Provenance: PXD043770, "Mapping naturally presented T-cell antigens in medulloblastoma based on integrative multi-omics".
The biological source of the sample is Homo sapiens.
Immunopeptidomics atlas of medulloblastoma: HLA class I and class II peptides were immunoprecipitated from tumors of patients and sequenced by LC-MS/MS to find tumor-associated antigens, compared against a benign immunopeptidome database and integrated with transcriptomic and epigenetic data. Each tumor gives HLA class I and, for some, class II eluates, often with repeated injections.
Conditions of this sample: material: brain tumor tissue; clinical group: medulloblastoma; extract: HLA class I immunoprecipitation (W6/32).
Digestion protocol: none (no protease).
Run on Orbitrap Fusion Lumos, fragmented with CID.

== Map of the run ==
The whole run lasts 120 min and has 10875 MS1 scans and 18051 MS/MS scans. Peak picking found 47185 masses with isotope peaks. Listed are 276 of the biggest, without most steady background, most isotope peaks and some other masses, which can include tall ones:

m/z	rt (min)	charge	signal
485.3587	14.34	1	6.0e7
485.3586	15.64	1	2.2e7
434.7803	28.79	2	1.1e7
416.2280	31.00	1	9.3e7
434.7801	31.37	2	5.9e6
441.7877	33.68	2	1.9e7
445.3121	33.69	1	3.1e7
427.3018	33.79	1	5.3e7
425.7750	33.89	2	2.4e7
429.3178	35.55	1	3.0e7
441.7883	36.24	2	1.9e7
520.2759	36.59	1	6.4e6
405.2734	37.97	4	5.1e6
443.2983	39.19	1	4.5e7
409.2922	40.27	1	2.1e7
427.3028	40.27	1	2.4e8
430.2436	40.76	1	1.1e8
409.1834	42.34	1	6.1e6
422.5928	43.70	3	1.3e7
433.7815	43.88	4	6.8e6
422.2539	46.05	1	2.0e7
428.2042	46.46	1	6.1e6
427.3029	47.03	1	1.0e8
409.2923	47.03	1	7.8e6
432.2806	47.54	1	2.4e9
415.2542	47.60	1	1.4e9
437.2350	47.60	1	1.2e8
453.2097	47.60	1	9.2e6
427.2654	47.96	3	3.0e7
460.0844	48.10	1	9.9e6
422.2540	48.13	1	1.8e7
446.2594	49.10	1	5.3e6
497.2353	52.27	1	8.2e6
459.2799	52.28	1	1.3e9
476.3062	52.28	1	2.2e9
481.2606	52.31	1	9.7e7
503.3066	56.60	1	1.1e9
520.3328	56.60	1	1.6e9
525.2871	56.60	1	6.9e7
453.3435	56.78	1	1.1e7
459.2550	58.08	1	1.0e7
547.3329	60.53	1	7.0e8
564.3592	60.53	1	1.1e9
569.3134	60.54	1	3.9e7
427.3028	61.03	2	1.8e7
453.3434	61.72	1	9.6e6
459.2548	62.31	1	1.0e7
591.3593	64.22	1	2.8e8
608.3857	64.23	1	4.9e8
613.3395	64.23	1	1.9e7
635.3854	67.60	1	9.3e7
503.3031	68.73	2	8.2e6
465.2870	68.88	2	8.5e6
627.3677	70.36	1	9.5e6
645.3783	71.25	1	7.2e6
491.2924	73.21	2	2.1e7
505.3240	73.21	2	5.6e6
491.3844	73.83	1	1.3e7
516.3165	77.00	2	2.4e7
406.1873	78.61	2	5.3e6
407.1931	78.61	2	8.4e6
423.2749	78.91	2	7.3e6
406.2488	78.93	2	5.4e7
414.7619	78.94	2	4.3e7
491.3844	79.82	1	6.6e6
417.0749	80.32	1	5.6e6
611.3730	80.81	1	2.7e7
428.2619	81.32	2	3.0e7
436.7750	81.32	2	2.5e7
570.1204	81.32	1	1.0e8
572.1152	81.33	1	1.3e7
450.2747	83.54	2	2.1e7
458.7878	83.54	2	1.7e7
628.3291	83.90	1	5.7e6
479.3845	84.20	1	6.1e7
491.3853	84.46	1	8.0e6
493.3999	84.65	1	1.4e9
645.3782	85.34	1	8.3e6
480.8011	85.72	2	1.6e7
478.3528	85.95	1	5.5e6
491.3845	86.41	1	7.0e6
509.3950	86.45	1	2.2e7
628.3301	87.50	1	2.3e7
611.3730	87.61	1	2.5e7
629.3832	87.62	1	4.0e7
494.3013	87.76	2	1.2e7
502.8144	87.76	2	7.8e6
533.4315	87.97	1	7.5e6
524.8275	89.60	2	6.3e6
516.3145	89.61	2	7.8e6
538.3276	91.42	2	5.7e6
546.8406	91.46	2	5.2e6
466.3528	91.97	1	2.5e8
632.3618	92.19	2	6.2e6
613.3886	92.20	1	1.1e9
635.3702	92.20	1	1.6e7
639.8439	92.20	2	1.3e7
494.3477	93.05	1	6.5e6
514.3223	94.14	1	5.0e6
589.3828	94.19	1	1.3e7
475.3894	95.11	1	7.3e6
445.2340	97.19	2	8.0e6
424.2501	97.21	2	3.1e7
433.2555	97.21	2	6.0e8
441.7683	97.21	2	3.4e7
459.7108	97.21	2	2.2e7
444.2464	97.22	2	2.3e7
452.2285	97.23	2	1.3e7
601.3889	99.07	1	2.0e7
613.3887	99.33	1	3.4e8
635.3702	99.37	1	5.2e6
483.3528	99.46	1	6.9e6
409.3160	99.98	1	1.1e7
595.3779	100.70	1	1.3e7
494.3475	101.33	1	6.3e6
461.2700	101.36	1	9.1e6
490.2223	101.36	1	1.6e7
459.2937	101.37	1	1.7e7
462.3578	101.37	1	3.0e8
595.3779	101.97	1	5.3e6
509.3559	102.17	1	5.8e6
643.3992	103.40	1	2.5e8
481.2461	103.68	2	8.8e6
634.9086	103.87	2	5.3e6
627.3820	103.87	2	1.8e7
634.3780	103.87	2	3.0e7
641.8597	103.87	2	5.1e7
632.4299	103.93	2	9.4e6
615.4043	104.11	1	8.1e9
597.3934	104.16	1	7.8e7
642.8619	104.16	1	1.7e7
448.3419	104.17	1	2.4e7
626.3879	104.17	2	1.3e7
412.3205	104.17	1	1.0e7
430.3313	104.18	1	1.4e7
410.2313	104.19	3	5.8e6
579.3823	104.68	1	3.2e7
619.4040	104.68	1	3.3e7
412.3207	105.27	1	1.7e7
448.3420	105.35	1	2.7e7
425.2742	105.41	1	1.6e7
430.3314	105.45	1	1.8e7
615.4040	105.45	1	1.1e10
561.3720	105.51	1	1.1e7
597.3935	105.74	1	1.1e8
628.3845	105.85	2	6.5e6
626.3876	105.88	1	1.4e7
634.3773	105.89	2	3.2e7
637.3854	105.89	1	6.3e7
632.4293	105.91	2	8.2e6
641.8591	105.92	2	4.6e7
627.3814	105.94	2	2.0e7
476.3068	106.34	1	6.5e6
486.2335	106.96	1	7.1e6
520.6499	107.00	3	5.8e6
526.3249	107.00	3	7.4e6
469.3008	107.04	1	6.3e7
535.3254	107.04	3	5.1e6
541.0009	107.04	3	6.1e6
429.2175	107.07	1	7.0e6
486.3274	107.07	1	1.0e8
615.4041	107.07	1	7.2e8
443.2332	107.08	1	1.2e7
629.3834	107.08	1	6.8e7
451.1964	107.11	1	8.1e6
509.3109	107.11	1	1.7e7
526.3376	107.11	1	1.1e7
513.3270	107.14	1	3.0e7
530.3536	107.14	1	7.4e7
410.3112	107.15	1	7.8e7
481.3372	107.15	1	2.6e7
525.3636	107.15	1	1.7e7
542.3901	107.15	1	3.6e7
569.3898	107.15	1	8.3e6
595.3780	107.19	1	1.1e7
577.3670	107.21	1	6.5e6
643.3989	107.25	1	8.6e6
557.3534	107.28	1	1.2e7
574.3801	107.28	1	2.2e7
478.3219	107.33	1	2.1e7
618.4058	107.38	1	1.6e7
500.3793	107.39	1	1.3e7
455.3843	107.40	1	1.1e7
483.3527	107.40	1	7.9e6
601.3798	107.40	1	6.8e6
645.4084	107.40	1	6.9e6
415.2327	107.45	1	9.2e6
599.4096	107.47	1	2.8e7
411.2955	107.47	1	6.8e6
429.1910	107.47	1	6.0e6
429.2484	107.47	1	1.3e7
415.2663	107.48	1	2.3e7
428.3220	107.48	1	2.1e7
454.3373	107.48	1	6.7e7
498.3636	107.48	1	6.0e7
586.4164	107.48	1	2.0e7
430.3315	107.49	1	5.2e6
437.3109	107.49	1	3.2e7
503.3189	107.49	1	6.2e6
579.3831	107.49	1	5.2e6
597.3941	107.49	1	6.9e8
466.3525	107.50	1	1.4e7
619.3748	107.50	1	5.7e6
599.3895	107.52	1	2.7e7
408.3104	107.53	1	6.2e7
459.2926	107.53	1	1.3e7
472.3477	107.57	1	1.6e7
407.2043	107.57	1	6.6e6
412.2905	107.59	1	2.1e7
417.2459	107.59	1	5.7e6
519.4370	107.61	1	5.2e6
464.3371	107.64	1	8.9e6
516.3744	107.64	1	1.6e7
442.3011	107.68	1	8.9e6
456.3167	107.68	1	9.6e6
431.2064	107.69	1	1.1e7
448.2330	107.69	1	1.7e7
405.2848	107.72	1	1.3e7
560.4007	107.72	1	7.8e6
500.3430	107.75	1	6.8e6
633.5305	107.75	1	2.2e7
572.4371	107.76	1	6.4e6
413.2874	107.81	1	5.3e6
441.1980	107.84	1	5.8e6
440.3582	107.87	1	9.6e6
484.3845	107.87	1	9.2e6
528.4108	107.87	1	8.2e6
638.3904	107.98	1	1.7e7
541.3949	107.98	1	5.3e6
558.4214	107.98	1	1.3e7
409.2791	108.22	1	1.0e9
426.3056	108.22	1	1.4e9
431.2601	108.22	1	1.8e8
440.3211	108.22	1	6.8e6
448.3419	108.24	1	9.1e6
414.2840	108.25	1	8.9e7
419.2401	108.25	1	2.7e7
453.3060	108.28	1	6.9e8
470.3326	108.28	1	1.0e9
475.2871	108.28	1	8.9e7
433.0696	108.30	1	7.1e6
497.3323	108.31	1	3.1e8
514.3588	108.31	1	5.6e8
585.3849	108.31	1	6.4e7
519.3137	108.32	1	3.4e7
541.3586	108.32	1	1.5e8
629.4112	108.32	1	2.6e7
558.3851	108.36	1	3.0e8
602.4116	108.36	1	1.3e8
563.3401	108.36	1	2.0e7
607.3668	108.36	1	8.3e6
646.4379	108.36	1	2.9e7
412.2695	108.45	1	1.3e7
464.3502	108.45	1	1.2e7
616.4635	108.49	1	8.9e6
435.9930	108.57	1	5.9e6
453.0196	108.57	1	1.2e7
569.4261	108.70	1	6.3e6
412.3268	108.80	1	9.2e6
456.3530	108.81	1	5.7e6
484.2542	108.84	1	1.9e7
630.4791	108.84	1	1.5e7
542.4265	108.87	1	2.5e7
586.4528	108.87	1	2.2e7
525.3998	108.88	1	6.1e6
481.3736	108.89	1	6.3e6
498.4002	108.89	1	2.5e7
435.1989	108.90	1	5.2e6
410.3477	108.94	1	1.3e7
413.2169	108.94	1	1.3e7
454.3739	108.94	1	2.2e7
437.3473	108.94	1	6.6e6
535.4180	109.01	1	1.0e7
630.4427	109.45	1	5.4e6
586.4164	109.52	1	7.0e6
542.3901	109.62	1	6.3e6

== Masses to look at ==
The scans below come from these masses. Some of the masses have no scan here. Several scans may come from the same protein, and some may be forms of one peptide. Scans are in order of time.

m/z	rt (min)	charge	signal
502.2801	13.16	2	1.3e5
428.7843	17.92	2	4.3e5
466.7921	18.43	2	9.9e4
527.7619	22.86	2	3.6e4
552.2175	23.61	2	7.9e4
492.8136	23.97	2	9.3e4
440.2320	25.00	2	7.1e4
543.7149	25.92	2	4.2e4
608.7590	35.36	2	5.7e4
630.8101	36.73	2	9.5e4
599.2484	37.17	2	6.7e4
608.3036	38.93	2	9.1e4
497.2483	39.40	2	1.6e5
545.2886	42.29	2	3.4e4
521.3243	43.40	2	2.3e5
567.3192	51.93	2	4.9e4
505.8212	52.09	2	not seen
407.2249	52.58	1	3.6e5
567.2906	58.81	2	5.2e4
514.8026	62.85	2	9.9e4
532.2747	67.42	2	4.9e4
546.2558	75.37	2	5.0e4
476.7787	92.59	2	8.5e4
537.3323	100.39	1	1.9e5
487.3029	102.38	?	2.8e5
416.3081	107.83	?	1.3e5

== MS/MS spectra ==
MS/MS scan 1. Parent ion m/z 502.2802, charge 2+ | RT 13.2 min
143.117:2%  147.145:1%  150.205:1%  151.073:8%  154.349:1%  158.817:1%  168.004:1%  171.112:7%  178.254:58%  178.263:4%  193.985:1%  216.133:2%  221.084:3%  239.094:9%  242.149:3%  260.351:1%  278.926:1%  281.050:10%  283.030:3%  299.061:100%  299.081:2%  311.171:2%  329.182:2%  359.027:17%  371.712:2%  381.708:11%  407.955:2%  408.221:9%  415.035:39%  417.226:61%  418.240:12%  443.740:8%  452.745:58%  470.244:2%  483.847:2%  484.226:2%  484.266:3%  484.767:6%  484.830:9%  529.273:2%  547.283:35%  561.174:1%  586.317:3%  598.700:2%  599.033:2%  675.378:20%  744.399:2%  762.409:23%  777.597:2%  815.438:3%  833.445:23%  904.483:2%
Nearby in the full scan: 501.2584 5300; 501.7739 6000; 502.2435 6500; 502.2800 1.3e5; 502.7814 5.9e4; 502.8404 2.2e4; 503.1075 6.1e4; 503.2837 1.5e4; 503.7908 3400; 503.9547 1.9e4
Possible sequences:
* VAASKERSGV | 99%
Explained peaks: y8 2+ (417.226), y9 2+ (452.745), y5 (547.283), y7 (762.409), y8 (833.445), y6 (675.378), y4 (418.240), y7 2+ (381.708), y8-H2O 2+ (408.221), b9 2+ (443.740), b2 (171.112), y8-H2O (815.438), b6 (586.317), b3 (242.149), internal SK (216.133), b7 2+ (371.712), a2 (143.117), y9 (904.483), y7-H2O (744.399), b4-H2O (311.171), b4 (329.182), y5-H2O (529.273)

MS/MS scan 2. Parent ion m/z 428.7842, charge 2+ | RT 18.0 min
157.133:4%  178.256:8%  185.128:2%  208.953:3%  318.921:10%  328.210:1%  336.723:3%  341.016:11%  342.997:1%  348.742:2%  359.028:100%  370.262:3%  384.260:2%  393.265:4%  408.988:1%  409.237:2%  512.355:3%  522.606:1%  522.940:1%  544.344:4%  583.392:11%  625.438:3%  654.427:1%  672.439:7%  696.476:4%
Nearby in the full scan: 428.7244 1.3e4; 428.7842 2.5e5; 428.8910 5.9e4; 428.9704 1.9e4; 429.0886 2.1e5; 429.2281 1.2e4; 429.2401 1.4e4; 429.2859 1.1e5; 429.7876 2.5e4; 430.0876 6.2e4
Possible sequences:
* ALKKALAAA | 99%
Explained peaks: y7 (672.439), y8 2+ (393.265), b7 (696.476), a2 (157.133), y6 (544.344), b6 (625.438), y7 2+ (336.723), b5 (512.355), b8 2+ (384.260), b2 (185.128), b7 2+ (348.742), y7-NH3 2+ (328.210)

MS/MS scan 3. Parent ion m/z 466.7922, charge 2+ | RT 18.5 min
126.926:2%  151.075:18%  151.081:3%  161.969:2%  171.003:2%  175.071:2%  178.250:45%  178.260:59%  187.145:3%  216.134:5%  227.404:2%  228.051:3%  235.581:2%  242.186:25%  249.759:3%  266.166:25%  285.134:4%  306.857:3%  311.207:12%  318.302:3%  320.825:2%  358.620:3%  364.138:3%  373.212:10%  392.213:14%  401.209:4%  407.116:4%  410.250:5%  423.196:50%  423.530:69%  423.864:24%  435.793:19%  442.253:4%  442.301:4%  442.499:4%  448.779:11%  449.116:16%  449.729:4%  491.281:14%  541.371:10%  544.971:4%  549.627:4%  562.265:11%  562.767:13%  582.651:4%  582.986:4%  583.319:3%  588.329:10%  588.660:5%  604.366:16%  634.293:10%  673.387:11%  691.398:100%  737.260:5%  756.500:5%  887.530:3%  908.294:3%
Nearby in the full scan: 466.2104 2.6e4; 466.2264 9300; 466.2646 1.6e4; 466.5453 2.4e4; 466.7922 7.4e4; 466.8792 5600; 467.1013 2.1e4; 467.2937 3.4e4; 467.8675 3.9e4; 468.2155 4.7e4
Possible sequences:
* LKSLVSKGT | 50%
* IKSLVSKGT | 50%
These differ only by I and L, which have the same mass.
Explained peaks under the best match: y7 (691.398), b2 (242.186), y6 (604.366), y5 (491.281), y4 (392.213), b3-H2O (311.207), y7-H2O (673.387), b5 (541.371), y8 2+ (410.250), b7 (756.500), b4 (442.301)

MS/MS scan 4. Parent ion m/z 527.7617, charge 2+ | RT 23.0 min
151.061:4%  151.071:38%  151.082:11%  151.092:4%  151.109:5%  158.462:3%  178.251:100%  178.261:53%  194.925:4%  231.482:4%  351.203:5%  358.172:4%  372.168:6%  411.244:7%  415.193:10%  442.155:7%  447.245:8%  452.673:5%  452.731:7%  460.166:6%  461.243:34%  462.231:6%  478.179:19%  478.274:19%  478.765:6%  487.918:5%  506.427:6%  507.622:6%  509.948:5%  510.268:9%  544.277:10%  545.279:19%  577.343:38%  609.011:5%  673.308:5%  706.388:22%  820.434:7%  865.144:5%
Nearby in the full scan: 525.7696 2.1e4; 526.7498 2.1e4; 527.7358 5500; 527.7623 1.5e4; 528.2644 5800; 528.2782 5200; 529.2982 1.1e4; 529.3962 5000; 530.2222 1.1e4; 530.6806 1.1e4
Possible sequences:
* VHQLVENTD | 95%
Explained peaks: b5 (577.343), b8 2+ (461.243), b6 (706.388), b4 (478.274), y4 (478.179), b7 (820.434), b8-NH3 2+ (452.731), y4-H2O (460.166), y6-NH3 (673.308)

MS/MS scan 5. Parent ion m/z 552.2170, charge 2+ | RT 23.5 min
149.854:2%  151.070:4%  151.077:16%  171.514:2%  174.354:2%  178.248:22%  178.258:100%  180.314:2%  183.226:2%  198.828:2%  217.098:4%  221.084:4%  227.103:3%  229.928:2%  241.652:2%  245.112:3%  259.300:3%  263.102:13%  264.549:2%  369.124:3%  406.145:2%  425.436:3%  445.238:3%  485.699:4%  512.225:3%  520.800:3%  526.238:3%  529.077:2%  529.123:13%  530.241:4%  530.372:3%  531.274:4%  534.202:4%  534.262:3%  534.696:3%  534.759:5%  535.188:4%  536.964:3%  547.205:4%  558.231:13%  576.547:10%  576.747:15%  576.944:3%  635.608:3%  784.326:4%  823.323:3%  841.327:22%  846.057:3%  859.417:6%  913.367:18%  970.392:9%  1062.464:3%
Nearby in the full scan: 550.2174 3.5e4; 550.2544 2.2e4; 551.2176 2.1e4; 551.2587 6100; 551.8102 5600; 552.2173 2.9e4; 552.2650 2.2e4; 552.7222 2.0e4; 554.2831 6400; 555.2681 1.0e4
Possible sequences:
* FDSAHPEEGD | 99%
Explained peaks: y8 (841.327), b8 (913.367), b2 (263.102), b5 (558.231), b9 (970.392), b9 2+ (485.699), b7 (784.326), y8-H2O (823.323)

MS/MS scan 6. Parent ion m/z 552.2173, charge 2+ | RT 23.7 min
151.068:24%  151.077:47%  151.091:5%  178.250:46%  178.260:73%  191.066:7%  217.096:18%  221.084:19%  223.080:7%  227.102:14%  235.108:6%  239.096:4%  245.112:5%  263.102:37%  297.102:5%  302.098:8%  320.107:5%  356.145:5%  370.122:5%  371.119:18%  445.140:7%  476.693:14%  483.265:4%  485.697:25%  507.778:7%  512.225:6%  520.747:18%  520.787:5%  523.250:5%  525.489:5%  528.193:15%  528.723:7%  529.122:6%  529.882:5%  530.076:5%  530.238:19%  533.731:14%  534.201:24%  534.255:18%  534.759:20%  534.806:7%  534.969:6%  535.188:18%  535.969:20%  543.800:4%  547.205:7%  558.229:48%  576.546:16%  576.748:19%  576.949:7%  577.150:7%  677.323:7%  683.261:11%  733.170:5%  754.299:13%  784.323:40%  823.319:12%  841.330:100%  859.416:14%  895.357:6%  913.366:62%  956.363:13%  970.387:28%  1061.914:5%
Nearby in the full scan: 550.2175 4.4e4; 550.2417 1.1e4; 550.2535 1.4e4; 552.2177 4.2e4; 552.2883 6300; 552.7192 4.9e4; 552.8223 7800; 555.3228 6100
The same precursor as scan 5 and at about the same time. The peaks in common include scan 5's b2, b5, b7, b8, b9, b9 2+ and y8.
Possible sequences:
* FDSAHPEEGD | 99%
Explained peaks: y8 (841.330), b8 (913.366), b5 (558.229), b7 (784.323), b2 (263.102), b9 (970.387), b9 2+ (485.697), a5 (530.238), y5-H2O (528.193), internal PE (227.102), b9-H2O 2+ (476.693), y7 (754.299), y9 (956.363), y8-H2O (823.319), y6 (683.261), y3-H2O (302.098), y2 (191.066), b8-H2O (895.357), a2 (235.108), internal PEE (356.145), y3 (320.107)

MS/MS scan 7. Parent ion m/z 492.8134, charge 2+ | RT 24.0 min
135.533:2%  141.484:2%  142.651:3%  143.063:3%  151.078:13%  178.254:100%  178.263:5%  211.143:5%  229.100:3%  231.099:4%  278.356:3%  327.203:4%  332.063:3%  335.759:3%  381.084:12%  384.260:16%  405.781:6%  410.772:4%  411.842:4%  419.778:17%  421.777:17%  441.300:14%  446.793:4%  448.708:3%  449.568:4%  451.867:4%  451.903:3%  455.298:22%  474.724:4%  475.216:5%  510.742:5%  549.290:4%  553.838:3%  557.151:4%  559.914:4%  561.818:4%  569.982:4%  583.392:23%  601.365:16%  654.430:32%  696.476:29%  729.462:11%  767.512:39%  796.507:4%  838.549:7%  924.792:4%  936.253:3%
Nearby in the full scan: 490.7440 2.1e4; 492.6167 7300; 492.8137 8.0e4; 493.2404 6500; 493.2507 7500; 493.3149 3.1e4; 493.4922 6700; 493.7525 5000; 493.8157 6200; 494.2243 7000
Possible sequences:
* AALKKALAAAG | 99%
Explained peaks: b8 (767.512), b7 (696.476), b6 (583.392), b10 2+ (455.298), y9 2+ (421.777), b9 2+ (419.778), y7 (601.365), b4 (384.260), y8 (729.462), b9 (838.549), internal ALAA (327.203), b9-H2O 2+ (410.772)

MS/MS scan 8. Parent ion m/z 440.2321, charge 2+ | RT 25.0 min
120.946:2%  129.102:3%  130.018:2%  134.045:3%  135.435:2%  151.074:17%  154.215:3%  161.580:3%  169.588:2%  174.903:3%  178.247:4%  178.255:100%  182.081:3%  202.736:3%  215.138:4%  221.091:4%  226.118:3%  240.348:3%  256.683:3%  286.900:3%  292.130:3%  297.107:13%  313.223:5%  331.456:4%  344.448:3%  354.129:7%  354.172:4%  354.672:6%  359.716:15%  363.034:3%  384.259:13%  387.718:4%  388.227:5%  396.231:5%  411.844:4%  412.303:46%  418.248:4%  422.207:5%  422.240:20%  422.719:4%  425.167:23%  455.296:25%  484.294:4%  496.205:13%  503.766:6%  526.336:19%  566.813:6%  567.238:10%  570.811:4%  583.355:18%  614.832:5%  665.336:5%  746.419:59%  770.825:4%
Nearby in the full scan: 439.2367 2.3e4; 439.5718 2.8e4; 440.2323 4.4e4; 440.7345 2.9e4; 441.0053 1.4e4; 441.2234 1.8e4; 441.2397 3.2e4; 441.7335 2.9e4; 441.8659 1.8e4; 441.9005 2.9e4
Possible sequences:
* KALAAAGYD | 99%
Explained peaks: b8 (746.419), b5 (455.296), y4 (425.167), b6 (526.336), b7 (583.355), y5 (496.205), y2 (297.107), b4 (384.259), y6 (567.238), y3 (354.129), b3 (313.223), internal AGY (292.130), y1 (134.045)

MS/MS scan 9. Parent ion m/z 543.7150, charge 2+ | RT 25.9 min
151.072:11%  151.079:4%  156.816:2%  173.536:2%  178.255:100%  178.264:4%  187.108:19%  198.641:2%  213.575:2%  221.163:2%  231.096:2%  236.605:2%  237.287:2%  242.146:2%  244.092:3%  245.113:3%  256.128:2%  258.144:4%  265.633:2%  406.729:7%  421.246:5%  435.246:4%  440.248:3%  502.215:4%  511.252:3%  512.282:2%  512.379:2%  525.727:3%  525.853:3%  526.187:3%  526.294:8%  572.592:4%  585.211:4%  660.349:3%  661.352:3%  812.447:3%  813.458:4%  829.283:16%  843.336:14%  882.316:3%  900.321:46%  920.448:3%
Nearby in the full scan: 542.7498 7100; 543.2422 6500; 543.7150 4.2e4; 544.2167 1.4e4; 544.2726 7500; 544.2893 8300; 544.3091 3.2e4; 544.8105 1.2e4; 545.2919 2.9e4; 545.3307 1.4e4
Possible sequences:
* GGEPEDDEAPA | 90%
Explained peaks: b9 (900.321), y2 (187.108), b8 (829.283), y8 (843.336), y5 (502.215), y3 (258.144), b6 (585.211), b3 (244.092), b9-H2O (882.316)

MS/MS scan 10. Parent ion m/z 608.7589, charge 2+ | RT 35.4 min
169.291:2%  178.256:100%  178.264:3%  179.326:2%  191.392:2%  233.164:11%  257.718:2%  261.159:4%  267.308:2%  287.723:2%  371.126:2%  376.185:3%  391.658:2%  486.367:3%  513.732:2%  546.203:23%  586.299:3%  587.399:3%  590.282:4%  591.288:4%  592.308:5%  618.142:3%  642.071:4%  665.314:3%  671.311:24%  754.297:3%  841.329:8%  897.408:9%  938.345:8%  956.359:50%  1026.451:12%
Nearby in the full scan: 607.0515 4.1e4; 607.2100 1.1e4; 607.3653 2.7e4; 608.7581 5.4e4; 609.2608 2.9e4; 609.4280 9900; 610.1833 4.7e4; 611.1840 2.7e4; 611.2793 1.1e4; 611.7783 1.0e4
Relative to scan 6, the neutral mass is about 113.08 Da heavier. Shared peaks include scan 6's y7, y8 and y9. Moved by the same mass: that scan's b2 to 376.185 (b3 here), b5 to 671.311 (b6 here), b7 to 897.408 (b8 here), b8 to 1026.451 (b9 here).
Possible sequences:
* LFDSAHPEEGD | 99%
Explained peaks: y9 (956.359), b6 (671.311), y5 (546.203), b9 (1026.451), a2 (233.164), b8 (897.408), y9-H2O (938.345), y8 (841.329), b2 (261.159), y7 (754.297), b3 (376.185), b9 2+ (513.732)

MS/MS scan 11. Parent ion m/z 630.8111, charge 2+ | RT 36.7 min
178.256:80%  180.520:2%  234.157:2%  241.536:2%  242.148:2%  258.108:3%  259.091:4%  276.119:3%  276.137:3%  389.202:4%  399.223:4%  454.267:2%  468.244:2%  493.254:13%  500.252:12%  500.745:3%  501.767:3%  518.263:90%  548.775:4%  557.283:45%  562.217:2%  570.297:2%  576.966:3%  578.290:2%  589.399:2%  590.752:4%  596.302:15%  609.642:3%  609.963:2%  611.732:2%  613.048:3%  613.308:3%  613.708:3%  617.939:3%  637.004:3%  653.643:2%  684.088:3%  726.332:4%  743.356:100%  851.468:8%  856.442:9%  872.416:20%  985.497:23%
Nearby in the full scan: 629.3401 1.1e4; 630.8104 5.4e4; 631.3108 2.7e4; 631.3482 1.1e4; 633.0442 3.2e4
Possible sequences:
* M(+15.99)KELPEQLQE | 99%
Explained peaks: y6 (743.356), b4 (518.263), b9 2+ (557.283), b8 (985.497), b7 (872.416), internal PEQLQ (596.302), b8 2+ (493.254), b4-H2O (500.252), y7 (856.442), b9-NH3 2+ (548.775), y3 (389.202), y6-NH3 (726.332), y2-NH3 (259.091), y2-H2O (258.108), y2 (276.119), b2 (276.137), b4-CH4SO (454.267), internal LPEQ (468.244), internal QL (242.148)

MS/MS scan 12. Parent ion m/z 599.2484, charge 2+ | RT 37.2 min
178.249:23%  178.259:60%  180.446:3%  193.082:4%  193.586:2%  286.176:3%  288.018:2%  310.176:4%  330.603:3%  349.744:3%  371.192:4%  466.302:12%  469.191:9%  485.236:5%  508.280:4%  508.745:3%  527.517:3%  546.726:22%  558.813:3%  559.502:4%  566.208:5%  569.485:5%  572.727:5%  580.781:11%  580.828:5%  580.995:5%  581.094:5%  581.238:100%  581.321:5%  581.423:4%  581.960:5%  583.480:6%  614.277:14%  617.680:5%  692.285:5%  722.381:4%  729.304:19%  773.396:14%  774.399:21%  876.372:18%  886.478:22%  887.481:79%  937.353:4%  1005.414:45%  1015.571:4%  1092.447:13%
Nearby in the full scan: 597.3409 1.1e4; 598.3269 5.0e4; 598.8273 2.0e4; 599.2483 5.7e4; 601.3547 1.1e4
Possible sequences:
* LEGGQEDFESS | 99%
Explained peaks: b9 (1005.414), b7 (729.304), b8 (876.372), b6 (614.277), b10 (1092.447), y4 (469.191), b5 (485.236), y5-H2O (566.208), y9-H2O (937.353), y2 (193.082)

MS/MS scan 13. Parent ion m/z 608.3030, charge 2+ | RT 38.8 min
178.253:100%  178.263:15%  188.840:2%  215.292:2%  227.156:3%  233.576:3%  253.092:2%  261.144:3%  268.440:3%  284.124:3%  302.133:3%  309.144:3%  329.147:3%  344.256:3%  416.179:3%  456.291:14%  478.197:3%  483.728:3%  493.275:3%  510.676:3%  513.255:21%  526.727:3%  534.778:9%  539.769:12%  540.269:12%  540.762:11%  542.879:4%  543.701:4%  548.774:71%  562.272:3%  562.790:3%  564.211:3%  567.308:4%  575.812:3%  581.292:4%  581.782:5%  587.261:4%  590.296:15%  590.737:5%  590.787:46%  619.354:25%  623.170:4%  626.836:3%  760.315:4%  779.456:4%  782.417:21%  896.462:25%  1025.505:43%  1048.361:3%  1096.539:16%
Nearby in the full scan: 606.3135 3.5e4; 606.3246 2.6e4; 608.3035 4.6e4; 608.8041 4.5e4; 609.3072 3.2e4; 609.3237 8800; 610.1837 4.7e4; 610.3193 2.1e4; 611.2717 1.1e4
Possible sequences:
* RISVYYNEAT | 99%
Explained peaks: b9 2+ (548.774), b8 (1025.505), b5 (619.354), b7 (896.462), b8 2+ (513.255), b6 (782.417), b9 (1096.539), b4 (456.291), b9-H2O 2+ iso1 (540.269), b9-H2O 2+ (539.769), y6 (760.315), y3-H2O (302.133), y4-H2O (416.179)

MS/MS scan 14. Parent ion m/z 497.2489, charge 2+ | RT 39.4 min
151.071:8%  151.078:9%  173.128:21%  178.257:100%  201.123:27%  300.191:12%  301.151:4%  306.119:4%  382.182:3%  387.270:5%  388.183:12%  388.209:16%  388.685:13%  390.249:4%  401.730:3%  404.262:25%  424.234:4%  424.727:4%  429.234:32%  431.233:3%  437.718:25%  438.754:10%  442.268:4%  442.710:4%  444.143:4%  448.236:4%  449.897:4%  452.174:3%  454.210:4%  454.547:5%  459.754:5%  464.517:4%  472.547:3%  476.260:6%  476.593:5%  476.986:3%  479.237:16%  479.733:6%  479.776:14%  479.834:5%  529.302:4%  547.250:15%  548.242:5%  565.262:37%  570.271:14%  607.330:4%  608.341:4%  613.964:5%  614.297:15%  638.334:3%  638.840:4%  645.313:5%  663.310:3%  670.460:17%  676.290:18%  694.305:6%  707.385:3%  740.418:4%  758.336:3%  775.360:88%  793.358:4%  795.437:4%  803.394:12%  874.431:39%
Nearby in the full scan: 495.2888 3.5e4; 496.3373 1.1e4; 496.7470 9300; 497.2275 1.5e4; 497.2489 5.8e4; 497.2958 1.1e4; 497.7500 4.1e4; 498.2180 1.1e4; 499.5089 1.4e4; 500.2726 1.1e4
Possible sequences:
* TVVEPYNAT | 99%
Explained peaks: y7-H2O (775.360), b8 (874.431), y5 (565.262), b4 (429.234), b2 (201.123), a2 (173.128), y6-H2O (676.290), y5-H2O (547.250), b3 (300.191), b7 (803.394), y6 (694.305)

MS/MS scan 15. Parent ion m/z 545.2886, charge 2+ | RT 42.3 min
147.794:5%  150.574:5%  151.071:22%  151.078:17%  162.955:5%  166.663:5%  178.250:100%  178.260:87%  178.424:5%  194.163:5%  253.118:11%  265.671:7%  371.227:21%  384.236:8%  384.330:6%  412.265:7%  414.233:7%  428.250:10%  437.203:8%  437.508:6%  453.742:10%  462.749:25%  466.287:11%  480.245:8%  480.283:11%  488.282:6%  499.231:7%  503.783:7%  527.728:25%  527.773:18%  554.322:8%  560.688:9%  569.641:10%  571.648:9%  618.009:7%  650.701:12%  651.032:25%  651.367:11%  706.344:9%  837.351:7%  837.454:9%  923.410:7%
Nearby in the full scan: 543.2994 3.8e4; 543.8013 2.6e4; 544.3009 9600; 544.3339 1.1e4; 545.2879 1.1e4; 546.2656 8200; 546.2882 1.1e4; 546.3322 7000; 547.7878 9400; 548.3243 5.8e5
Possible sequences: not identified

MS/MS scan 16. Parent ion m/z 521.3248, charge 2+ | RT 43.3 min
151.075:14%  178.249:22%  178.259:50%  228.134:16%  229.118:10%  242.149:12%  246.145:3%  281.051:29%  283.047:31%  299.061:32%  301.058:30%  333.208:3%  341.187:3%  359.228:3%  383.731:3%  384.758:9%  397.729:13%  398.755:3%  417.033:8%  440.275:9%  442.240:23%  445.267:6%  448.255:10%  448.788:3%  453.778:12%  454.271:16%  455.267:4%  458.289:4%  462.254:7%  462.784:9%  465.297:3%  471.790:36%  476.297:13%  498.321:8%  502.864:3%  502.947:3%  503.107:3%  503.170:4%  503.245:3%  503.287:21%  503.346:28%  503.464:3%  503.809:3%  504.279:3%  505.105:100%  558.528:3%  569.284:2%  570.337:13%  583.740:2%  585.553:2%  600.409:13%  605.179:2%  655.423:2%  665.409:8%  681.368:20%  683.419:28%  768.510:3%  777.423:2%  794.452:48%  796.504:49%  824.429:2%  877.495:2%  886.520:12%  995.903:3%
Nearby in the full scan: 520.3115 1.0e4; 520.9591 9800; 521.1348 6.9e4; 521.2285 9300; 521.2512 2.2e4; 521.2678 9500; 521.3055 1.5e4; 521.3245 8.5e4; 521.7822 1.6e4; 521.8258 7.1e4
Possible sequences:
* RLGDKILQV | 90%
Explained peaks: b7 (796.504), b6 (683.419), b4 (442.240), b8-NH3 2+ (454.271), y2-H2O (228.134), b5 (570.337), y5 (600.409), b8-H2O 2+ (453.778), y2-NH3 (229.118), b8 2+ (462.784), b6-H2O (665.409), a7 (768.510), b6-H2O 2+ (333.208), b7 2+ (398.755), y2 (246.145), y3 (359.228), a6 (655.423)

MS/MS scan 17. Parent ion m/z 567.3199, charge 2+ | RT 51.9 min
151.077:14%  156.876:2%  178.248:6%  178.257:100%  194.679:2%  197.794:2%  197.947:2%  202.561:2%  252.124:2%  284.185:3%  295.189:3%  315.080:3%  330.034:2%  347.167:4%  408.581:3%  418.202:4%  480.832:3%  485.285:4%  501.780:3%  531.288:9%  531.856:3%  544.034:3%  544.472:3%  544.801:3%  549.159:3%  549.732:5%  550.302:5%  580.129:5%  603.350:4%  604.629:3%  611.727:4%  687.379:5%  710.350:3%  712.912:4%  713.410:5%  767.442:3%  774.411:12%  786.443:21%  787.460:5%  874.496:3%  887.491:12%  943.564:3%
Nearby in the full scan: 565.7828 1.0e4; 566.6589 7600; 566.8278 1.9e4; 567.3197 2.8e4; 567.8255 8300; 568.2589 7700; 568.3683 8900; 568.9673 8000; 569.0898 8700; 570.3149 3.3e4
Possible sequences:
* VFISGVIARGD | 99%
Explained peaks: y8 (774.411), y9 (887.491), y5 (531.288), b8 (787.460), y7 (687.379), b6 (603.350), y3 (347.167), y4 (418.202), b9 (943.564)

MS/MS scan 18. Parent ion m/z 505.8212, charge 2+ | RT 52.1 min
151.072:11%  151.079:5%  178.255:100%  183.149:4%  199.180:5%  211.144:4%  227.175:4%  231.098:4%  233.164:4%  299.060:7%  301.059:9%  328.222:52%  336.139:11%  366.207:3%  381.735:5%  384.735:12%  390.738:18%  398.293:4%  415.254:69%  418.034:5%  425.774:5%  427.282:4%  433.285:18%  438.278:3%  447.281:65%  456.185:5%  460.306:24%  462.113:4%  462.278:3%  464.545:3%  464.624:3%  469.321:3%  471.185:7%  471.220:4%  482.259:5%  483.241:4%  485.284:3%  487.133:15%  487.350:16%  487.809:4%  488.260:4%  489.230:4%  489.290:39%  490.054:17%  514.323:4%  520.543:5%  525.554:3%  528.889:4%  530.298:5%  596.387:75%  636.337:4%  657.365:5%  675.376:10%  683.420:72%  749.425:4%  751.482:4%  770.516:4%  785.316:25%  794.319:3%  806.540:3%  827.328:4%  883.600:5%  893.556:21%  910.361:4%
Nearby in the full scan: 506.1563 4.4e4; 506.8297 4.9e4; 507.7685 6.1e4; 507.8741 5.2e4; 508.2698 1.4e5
Possible sequences:
* RQLVVSPLV | 99%
Explained peaks: b5 (596.387), b6 (683.420), y4 (415.254), b8 2+ (447.281), y3 (328.222), b8 (893.556), b7 2+ (390.738), b7-H2O 2+ (381.735), internal PL (211.144), y5 (514.323), internal PL-CO (183.149), b8-H2O 2+ (438.278)

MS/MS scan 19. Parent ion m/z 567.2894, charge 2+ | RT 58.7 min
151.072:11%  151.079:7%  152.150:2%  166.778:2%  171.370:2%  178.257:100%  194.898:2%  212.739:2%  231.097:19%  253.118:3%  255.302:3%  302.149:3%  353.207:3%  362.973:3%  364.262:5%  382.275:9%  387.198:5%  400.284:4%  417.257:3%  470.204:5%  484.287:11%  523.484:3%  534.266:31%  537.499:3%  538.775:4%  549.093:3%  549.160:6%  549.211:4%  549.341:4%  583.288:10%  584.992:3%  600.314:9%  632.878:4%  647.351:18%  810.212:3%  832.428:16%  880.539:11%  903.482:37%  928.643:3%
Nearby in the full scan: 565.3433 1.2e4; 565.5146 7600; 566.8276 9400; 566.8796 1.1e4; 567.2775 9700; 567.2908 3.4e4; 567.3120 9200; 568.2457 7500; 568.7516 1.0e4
Possible sequences:
* GPFGQIFRPD | 50%
* GPFGQLFRPD | 50%
These differ only by I and L, which have the same mass.
Explained peaks under the best match: b8 (903.482), y4 (534.266), y2 (231.097), y5 (647.351), y7 (832.428), b6-NH3 (583.288), b6 (600.314), y3 (387.198), b5-NH3 (470.204), y9 2+ (538.775), internal IFR (417.257), b3 (302.149)

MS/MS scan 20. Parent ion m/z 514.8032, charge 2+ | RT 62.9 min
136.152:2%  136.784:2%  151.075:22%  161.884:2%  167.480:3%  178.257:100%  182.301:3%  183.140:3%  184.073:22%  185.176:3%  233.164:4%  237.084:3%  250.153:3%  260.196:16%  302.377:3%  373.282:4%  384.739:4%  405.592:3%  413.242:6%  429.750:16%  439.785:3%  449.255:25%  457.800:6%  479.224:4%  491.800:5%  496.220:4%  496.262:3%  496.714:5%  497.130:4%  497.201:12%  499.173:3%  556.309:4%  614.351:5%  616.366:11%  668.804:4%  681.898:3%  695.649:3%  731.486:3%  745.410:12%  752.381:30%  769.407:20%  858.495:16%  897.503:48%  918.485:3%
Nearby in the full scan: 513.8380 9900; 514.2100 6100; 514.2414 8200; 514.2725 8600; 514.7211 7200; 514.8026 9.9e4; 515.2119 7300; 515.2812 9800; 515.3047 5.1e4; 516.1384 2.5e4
Possible sequences:
* GLLENELKL | 99%
Explained peaks: b8 (897.503), b7-NH3 (752.381), b8 2+ (449.255), b7 (769.407), y7 2+ (429.750), y7 (858.495), y2 (260.196), y6 (745.410), y5 (616.366), b4 (413.242), y3 (373.282)

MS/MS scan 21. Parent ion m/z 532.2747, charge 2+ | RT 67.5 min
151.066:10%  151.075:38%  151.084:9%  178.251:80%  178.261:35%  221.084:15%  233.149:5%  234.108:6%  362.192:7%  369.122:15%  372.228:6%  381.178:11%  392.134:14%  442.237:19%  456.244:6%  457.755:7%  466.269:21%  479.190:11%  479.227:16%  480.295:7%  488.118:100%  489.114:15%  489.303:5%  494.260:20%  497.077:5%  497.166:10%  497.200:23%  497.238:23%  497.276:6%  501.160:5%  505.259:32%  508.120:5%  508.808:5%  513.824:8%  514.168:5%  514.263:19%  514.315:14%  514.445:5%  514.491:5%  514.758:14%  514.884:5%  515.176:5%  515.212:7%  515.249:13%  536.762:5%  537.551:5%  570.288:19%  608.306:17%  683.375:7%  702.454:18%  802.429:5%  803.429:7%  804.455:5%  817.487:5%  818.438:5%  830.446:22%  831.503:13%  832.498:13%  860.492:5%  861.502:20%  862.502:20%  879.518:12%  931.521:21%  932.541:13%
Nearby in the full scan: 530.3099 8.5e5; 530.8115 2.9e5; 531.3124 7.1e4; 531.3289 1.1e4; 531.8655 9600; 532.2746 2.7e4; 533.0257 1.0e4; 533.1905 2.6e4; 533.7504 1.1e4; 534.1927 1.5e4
Possible sequences:
* GSTPINLFNT | 90%
Explained peaks: b8 (830.446), y4 (494.260), b6 (570.288), y5 (608.306), y3 (381.178), b7 (683.375), b5 (456.244), y2 (234.108), y7 (818.438)

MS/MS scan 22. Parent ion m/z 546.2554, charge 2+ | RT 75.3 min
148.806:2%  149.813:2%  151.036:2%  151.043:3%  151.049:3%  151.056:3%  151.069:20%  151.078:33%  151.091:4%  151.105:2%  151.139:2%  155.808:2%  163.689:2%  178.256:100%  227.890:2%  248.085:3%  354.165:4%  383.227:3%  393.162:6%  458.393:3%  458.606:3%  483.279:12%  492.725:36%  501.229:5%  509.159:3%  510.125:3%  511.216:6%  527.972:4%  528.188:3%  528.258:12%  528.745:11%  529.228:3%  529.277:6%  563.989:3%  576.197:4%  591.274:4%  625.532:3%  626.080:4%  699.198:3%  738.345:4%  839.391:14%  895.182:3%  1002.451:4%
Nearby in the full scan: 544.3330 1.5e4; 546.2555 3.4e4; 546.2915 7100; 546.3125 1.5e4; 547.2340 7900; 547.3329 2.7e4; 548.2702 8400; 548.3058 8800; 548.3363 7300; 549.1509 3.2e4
Possible sequences:
* SLFENFTYA | 90%
Explained peaks: b7 (839.391), y4 (501.229), b8 (1002.451), b5 (591.274), b6 (738.345), y3 (354.165)

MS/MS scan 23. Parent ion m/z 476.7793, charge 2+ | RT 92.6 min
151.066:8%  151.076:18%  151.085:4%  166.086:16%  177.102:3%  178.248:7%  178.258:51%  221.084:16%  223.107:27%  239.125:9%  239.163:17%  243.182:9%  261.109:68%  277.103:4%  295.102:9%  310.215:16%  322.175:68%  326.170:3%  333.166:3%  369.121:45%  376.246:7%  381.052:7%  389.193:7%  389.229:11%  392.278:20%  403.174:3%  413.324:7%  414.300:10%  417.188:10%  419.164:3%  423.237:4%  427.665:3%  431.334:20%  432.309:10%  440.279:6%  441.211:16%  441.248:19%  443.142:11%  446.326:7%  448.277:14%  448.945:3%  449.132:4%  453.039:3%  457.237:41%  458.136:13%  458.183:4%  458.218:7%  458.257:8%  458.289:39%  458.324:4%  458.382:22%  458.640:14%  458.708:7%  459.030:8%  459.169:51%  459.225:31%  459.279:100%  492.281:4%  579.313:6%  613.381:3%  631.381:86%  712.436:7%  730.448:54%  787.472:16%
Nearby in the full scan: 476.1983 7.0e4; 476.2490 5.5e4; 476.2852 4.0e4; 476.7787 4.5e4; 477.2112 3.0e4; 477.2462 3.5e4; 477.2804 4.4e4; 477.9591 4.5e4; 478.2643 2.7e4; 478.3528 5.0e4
Possible sequences:
* ILFSGIVGF | 98%
Explained peaks: b6 (631.381), y3 (322.175), b7 (730.448), y2 (223.107), b8 (787.472), y1 (166.086), b7-H2O (712.436), y6 (579.313), y5 (492.281)

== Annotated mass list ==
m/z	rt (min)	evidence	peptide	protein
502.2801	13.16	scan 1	VAASKERSGV	H1-4 (or a close relative)
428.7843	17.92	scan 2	ALKKALAAA	H1-4 (or a close relative)
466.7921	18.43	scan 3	LKSLVSKGT (I or L uncertain)	H1-4 (or a close relative)
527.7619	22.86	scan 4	VHQLVENTD	TUBB (or a close relative)
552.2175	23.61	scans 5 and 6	FDSAHPEEGD	SAFB (or a close relative)
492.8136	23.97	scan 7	AALKKALAAAG	H1-4 (or a close relative)
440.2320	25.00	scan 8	KALAAAGYD	H1-4 (or a close relative)
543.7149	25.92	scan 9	GGEPEDDEAPA	LYAR
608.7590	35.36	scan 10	LFDSAHPEEGD	SAFB (or a close relative)
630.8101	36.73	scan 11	M(+15.99)KELPEQLQE	SAFB
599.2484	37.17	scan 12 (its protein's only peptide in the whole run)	LEGGQEDFESS	KRT9 (or a close relative), a contaminant (rests on one peptide)
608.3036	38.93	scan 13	RISVYYNEAT	TUBB
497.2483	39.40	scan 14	TVVEPYNAT	TUBB (or a close relative)
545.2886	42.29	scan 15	not assigned	-
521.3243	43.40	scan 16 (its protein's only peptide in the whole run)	RLGDKILQV	ELAVL1 (rests on one peptide)
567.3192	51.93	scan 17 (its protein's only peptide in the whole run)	VFISGVIARGD	DAP (rests on one peptide)
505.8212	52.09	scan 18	RQLVVSPLV	TIE1
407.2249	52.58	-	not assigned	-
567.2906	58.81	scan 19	GPFGQIFRPD (I or L uncertain)	TUBB (or a close relative)
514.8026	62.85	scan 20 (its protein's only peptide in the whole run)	GLLENELKL	LMCD1 (rests on one peptide)
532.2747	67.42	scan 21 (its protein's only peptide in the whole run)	GSTPINLFNT	MVP (rests on one peptide)
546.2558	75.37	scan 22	SLFENFTYA	TIE1
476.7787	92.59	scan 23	ILFSGIVGF	GUCY1B1
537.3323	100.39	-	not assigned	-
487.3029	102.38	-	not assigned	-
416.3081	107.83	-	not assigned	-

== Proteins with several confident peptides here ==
- Scans 1, 2, 3, 7 and 8: 5 peptides of Histone H1.4 (H1-4, P10412). These scans cover residues 48-57, 60-72 and 84-92 of its 219 residues. Each could also come from a close relative.
- Scans 4, 13, 14 and 19: 4 peptides of Tubulin beta chain (TUBB, P07437). These scans cover residues 46-55, 79-88, 178-186 and 189-197 of its 444 residues. 3 of the peptides could also come from a close relative.
- Scans 5, 6, 10 and 11: 3 peptides of Scaffold attachment factor B1 (SAFB, Q15424). These scans cover residues 171-180 and 260-270 of its 915 residues. 2 of the peptides could also come from a close relative.
- Scans 18 and 22: 2 peptides of Tyrosine-protein kinase receptor Tie-1 (TIE1, P35590). These scans cover residues 461-469 and 1121-1129 of its 1138 residues.